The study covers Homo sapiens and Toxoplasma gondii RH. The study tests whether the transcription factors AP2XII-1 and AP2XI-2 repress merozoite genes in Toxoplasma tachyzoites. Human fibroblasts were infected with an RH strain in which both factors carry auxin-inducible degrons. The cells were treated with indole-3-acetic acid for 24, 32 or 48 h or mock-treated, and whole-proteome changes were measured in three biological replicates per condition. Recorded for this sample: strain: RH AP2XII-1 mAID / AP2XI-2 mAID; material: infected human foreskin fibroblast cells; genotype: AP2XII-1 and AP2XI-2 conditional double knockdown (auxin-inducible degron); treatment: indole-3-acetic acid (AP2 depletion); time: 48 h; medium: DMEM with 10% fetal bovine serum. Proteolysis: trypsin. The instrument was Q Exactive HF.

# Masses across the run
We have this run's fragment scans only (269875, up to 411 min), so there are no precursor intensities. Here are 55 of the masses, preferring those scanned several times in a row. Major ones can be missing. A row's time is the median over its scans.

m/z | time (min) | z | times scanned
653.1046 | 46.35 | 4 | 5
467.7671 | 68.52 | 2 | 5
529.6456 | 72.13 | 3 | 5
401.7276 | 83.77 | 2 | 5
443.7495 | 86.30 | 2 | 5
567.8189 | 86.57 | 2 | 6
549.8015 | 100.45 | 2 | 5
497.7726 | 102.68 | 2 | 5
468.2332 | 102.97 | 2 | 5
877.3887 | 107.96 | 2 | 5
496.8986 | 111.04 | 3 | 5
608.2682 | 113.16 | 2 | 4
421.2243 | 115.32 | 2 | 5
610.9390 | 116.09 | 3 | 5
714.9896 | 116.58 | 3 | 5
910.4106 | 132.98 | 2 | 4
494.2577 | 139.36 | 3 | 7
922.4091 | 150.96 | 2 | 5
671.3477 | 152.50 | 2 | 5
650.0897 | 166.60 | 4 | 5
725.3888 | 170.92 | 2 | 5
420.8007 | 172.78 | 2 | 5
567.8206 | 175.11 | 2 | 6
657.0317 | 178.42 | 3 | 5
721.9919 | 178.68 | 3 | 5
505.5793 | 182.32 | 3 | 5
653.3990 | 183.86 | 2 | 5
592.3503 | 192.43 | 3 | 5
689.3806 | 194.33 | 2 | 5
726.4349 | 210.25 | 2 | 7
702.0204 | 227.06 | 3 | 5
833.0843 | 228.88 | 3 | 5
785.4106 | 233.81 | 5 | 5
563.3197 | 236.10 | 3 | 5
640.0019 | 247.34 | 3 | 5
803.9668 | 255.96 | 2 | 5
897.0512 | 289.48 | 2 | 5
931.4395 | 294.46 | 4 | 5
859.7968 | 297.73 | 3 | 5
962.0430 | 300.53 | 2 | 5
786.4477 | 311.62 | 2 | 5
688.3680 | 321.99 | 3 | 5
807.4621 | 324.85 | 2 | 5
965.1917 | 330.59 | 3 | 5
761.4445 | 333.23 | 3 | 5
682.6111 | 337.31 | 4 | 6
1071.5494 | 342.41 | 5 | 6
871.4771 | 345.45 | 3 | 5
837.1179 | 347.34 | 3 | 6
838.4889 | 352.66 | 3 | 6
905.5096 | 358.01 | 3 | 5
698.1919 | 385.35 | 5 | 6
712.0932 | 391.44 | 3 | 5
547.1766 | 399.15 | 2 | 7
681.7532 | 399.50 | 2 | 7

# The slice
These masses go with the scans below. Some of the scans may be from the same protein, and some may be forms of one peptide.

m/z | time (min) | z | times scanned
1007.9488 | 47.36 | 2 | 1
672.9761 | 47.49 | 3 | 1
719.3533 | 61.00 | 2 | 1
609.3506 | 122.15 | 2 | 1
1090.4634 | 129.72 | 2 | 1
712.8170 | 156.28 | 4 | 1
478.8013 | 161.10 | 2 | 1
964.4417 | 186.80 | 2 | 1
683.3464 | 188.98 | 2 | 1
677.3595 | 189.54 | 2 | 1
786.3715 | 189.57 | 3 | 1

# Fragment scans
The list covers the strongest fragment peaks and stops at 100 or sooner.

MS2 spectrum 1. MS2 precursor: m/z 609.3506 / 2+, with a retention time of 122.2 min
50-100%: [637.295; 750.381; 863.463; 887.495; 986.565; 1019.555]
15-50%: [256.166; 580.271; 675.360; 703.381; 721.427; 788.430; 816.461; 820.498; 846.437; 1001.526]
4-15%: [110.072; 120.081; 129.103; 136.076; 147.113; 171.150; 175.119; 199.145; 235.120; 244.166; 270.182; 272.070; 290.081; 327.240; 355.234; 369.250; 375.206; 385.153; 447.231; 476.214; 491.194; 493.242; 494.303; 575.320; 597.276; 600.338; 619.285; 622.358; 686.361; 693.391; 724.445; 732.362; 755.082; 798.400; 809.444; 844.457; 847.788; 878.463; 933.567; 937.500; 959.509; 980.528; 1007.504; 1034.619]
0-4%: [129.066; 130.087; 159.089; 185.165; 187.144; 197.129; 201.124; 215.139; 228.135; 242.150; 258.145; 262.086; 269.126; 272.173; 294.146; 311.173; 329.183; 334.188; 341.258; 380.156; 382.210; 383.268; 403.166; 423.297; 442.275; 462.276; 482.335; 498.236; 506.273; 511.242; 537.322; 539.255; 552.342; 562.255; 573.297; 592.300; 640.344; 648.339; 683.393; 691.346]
Leading candidate: VVGVLLGSW[Dioxidation]QK (probable)
Annotation: {"129.103": "y1-H2O", "130.087": "y1-NH3", "147.113": "y1", "171.150": "a2", "199.145": "b2", "256.166": "b3", "258.145": "y2-NH3", "270.182": "internal GVL", "327.240": "a4", "355.234": "b4", "369.250": "internal VGVL", "383.268": "internal GVLL", "476.214": "y3-NH3", "493.242": "y3", "580.271": "y4", "600.338": "p-H2O²⁺", "619.285": "y5-H2O", "637.295": "y5", "732.362": "y6-H2O", "750.381": "y6", "846.437": "y7-NH3", "863.463": "y7", "1019.555": "y9"}

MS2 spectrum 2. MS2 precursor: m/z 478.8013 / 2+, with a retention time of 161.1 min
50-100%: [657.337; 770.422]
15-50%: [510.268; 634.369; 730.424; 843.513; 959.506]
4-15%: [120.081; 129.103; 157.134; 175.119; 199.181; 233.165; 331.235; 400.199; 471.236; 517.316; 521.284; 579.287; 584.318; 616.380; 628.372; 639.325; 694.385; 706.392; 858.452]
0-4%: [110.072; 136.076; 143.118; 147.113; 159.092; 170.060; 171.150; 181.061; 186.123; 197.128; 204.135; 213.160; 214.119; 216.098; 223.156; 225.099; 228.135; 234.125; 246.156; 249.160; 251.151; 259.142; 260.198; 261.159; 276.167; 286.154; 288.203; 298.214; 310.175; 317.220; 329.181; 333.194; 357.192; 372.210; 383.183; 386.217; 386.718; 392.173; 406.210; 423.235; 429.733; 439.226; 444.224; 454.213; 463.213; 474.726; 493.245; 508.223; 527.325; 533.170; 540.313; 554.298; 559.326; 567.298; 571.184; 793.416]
Leading candidate: ILNVWALK (secure)
Annotation: {"129.103": "y1-H2O", "147.113": "y1", "159.092": "Imm-W", "199.181": "a2", "260.198": "y2", "331.235": "y3", "517.316": "y4", "616.380": "y5", "730.424": "y6", "843.513": "y7"}
Another precursor seems to contribute: ALIFSFTR (2+, m/z 477.78): y1 175.119, y2 276.167, b3 298.214, y3 423.235, y4 510.268, y5 657.337, y6 770.422

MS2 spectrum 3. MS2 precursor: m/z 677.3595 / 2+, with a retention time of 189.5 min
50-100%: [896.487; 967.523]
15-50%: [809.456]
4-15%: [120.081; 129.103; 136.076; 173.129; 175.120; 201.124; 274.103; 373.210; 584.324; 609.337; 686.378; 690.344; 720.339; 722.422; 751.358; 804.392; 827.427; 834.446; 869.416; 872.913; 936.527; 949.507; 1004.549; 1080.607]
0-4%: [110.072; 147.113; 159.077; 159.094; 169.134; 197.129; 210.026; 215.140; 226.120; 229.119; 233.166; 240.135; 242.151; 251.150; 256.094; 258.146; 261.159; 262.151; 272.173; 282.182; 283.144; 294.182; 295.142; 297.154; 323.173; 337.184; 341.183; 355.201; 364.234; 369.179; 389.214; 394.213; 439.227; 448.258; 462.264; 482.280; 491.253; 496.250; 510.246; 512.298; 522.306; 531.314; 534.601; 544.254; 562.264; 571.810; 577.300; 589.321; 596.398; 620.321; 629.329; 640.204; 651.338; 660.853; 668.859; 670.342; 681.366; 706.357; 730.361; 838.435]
Leading candidate: GESLASSLSFLSR (secure)
Annotation: {"120.081": "Imm-F", "159.077": "a2", "173.129": "internal SL-CO", "175.120": "y1", "201.124": "internal SL", "233.166": "internal FL-CO", "256.094": "b3-H2O", "261.159": "internal FL", "262.151": "y2", "274.103": "b3", "369.179": "b4-H2O", "522.306": "y4", "584.324": "y11²⁺", "609.337": "y5", "722.422": "y6", "809.456": "y7", "896.487": "y8", "949.507": "y9-H2O", "967.523": "y9", "1080.607": "y10"}

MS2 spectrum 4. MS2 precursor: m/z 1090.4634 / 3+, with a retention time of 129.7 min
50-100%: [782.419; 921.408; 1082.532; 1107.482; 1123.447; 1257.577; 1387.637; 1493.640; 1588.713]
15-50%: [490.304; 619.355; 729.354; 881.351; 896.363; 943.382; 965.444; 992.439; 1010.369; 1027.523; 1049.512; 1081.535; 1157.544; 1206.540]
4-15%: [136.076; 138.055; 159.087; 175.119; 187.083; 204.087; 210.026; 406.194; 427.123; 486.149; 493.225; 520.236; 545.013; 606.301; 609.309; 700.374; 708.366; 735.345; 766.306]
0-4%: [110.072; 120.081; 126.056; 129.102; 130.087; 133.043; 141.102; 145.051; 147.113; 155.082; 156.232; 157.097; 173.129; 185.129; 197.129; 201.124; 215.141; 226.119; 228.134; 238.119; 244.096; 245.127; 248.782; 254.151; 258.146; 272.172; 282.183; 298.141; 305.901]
Leading candidate: GTPVGVEEEREEAETC[Carbamidomethyl]PLC[Carbamidomethyl]LEDMDETDR selected as M+3 (favoured)
Annotation: {"133.043": "Imm-C(cam)", "175.119": "y1", "228.134": "a3", "238.119": "b3-H2O", "520.236": "y4", "766.306": "y6", "992.439": "b18²⁺", "1010.369": "y8", "1123.447": "y9", "1493.640": "y12"}

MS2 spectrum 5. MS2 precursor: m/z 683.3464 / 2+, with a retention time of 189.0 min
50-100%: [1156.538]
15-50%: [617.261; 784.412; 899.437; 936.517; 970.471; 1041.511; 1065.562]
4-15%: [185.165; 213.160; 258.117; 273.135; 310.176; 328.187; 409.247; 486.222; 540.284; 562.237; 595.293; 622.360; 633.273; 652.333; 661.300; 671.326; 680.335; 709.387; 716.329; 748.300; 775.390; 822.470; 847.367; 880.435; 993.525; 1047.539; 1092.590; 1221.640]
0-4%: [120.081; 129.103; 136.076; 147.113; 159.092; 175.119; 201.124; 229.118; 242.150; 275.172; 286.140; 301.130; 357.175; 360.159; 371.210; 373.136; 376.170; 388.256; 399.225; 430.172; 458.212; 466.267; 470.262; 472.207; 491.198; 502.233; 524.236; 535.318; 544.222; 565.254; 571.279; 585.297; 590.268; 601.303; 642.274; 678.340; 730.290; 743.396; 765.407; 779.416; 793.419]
Leading candidate: NWENLSSFLQK (secure)
Annotation: {"120.081": "Imm-F", "129.103": "y1-H2O", "147.113": "y1", "159.092": "Imm-W", "273.135": "a2", "275.172": "y2", "301.130": "b2", "388.256": "y3", "430.172": "b3", "535.318": "y4", "544.222": "b4", "622.360": "y5", "709.387": "y6", "822.470": "y7", "936.517": "y8", "1047.539": "y9-H2O", "1065.562": "y9"}

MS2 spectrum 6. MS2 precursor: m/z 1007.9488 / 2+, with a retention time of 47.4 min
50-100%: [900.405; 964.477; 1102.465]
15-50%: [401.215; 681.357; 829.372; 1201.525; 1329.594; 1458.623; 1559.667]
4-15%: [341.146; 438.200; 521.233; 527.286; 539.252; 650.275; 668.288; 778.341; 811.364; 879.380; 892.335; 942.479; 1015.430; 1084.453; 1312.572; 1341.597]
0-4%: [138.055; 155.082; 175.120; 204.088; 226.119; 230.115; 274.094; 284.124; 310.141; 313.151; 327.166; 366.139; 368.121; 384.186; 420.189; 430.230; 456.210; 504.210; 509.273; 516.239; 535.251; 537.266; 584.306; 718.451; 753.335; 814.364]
Leading candidate: EPTQTEQVSDAPSEDPER (secure)
Annotation: {"175.120": "y1", "230.115": "internal TQ", "284.124": "internal DAP", "310.141": "b3-H2O", "327.166": "internal PTQ", "384.186": "y3-NH3", "401.215": "y3", "438.200": "b4-H2O", "456.210": "b4", "516.239": "y4", "539.252": "b5-H2O", "668.288": "b6-H2O", "811.364": "y7-H2O", "814.364": "b7", "829.372": "y7", "900.405": "y8", "1015.430": "y9", "1084.453": "y10-H2O", "1102.465": "y10", "1201.525": "y11", "1312.572": "y12-NH3", "1329.594": "y12", "1458.623": "y13", "1559.667": "y14"}

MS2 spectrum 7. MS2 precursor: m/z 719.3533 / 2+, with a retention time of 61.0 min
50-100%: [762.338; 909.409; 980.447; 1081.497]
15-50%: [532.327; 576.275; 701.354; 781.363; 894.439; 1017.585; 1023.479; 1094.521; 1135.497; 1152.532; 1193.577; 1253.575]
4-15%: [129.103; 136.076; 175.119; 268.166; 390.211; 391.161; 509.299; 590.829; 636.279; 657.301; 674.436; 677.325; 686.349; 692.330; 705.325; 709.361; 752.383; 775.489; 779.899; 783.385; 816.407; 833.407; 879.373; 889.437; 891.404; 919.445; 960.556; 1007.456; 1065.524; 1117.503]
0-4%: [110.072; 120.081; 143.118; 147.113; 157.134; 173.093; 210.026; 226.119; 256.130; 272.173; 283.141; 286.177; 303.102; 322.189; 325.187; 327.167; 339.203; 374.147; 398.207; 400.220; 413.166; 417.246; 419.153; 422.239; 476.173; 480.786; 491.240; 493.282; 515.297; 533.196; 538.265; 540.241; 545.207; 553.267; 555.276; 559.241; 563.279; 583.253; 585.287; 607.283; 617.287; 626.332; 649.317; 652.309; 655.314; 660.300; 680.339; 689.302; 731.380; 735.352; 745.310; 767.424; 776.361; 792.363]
Leading candidate: ALTATAFGEGESGAR (secure)
Annotation: {"120.081": "Imm-F", "157.134": "a2", "173.093": "internal TA", "175.119": "y1", "268.166": "b3-H2O", "286.177": "b3", "339.203": "b4-H2O", "390.211": "y4", "391.161": "internal FGEG", "576.275": "y6", "705.325": "y7", "745.310": "y8-NH3", "762.338": "y8", "891.404": "y9-H2O", "909.409": "y9", "980.447": "y10", "1081.497": "y11", "1135.497": "y12-NH3", "1152.532": "y12", "1253.575": "y13"}

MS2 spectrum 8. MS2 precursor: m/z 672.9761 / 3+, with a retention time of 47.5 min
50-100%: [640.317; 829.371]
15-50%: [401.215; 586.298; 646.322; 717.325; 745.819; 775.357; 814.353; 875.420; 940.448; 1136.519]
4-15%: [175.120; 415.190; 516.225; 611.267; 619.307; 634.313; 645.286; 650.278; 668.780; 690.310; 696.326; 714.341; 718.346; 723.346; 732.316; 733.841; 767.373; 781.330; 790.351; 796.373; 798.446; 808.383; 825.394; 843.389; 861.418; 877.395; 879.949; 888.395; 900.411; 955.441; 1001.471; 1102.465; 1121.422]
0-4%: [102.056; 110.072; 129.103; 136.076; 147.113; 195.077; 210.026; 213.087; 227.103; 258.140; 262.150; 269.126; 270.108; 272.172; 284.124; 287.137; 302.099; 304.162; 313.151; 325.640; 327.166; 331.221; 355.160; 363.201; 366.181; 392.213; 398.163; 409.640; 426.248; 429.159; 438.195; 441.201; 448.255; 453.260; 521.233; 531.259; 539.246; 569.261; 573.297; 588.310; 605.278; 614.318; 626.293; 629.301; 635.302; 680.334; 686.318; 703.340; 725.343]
Leading candidate: EPTQTEQVSDAPSEDPER selected as M+2 (probable)
Annotation: {"102.056": "a1", "175.120": "y1", "227.103": "b2", "284.124": "internal DAP", "287.137": "y2-NH3", "304.162": "y2", "327.166": "internal PTQ", "401.215": "y3", "415.190": "y7²⁺", "438.195": "b4-H2O", "539.246": "b5-H2O", "645.286": "y5", "732.316": "y6", "814.353": "b7", "829.371": "y7", "900.411": "y8", "1102.465": "y10"}

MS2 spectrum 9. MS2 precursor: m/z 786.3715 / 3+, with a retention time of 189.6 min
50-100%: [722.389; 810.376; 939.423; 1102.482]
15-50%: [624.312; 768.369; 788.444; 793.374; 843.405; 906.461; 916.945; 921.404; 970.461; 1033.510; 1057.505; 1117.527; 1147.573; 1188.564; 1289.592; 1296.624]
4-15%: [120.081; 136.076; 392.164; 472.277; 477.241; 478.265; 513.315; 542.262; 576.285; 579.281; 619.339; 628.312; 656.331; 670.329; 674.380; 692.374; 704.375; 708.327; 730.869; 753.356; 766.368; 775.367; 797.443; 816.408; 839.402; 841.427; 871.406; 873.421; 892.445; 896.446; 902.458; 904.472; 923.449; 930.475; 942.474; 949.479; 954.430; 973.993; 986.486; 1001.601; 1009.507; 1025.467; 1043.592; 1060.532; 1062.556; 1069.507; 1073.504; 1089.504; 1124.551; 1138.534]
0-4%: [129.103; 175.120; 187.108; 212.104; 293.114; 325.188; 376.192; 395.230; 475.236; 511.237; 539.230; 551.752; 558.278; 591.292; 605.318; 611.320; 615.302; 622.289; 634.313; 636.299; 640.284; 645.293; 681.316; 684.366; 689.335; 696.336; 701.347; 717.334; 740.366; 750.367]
Leading candidate: DVSKDTFIYSVYEGEFTNSR (secure)
Annotation: {"120.081": "Imm-F", "136.076": "Imm-Y", "175.120": "y1", "187.108": "a2", "376.192": "y3", "477.241": "y4", "551.752": "y9²⁺", "624.312": "y5", "628.312": "b11²⁺", "717.334": "y12-H2O²⁺", "753.356": "y6", "775.367": "b7-H2O", "793.374": "b7", "810.376": "y7", "906.461": "b8", "921.404": "y8-H2O", "939.423": "y8", "1069.507": "b9", "1102.482": "y9", "1138.534": "b10-H2O"}

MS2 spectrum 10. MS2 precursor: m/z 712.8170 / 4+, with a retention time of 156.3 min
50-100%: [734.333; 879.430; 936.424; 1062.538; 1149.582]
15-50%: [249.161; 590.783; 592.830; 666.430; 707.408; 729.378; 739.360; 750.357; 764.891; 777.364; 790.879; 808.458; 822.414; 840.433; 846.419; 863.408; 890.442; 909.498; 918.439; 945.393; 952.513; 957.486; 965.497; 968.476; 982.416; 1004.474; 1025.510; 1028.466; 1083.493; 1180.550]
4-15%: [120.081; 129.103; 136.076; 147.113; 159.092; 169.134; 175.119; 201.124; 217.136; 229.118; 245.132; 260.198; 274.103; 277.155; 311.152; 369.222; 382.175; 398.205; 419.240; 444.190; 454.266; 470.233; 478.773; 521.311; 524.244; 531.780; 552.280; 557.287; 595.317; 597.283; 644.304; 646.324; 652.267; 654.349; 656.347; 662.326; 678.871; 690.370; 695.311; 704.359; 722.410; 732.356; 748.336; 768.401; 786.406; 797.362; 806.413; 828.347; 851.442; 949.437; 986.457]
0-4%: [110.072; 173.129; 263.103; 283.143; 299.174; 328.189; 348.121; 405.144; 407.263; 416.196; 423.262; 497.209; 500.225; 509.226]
Leading candidate: VIHDVC[Carbamidomethyl]RNGEC[Carbamidomethyl]VNDRGSYHC[Carbamidomethyl]IC[Carbamidomethyl]K (uncertain)
Annotation: {"110.072": "Imm-H", "129.103": "y1-H2O", "136.076": "Imm-Y", "147.113": "y1", "590.783": "b10²⁺", "777.364": "b13²⁺", "863.408": "b7-NH3", "1180.550": "b10"}

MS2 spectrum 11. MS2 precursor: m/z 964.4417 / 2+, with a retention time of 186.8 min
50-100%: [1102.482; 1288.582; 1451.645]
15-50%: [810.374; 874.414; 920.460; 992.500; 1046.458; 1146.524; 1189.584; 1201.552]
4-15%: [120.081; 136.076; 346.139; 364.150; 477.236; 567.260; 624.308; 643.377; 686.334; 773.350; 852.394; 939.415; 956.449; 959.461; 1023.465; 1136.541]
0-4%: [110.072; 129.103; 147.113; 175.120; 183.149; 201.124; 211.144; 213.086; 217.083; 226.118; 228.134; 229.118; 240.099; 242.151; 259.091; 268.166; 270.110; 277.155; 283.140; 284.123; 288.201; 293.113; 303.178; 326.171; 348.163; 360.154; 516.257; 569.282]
Against scan 9, the neutral mass is about 429.22 Da lighter. Recurring here: that scan's y1, y5, y7, y8 and y9. Moved by the same mass: scan 9's b7 to 364.150 (b3 here), b8 to 477.236 (b4 here).
Leading candidate: DTFIYSVYEGEFTNSR (secure)
Annotation: {"120.081": "Imm-F", "136.076": "Imm-Y", "175.120": "y1", "217.083": "b2", "277.155": "internal IY", "293.113": "internal YE", "346.139": "b3-H2O", "364.150": "b3", "477.236": "b4", "624.308": "y5", "810.374": "y7", "939.415": "y8", "1102.482": "y9", "1201.552": "y10", "1288.582": "y11", "1451.645": "b12"}

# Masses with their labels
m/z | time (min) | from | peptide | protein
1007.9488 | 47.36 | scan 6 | EPTQTEQVSDAPSEDPER | Putative transmembrane protein (B9PMQ5)
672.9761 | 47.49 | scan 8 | EPTQTEQVSDAPSEDPER selected as M+2 | Putative transmembrane protein (B9PMQ5)
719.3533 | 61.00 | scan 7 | ALTATAFGEGESGAR | RNA recognition motif protein (B6KGI1)
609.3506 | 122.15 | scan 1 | VVGVLLGSW[Dioxidation]QK | PSMD7
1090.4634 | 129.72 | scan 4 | GTPVGVEEEREEAETC[Carbamidomethyl]PLC[Carbamidomethyl]LEDMDETDR selected as M+3 (uncertain) | RNA recognition motif protein (B6KGI1), if the peptide is right
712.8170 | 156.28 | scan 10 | VIHDVC[Carbamidomethyl]RNGEC[Carbamidomethyl]VNDRGSYHC[Carbamidomethyl]IC[Carbamidomethyl]K (uncertain) | FBN1, if the peptide is right
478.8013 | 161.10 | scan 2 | ILNVWALK | Putative transmembrane protein (B9PMQ5)
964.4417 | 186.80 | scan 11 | DTFIYSVYEGEFTNSR | Putative transmembrane protein (B9PMQ5)
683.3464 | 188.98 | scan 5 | NWENLSSFLQK | Putative transmembrane protein (B9PMQ5)
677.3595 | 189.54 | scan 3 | GESLASSLSFLSR | RNA recognition motif protein (B6KGI1)
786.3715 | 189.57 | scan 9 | DVSKDTFIYSVYEGEFTNSR | Putative transmembrane protein (B9PMQ5)

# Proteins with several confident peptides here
- Scans 2, 5, 6, 8, 9 and 11: 5 peptides of Putative transmembrane protein (BN1205_067640, B9PMQ5, Toxoplasma gondii). These scans cover residues 16-33, 191-209 and 313-332 of its 380 residues.
- Scans 3 and 7: 2 peptides of RNA recognition motif protein (BN1205_092190, B6KGI1, Toxoplasma gondii). These scans cover residues 1741-1755 and 1815-1827 of its 2507 residues. Scan 4 may belong here too.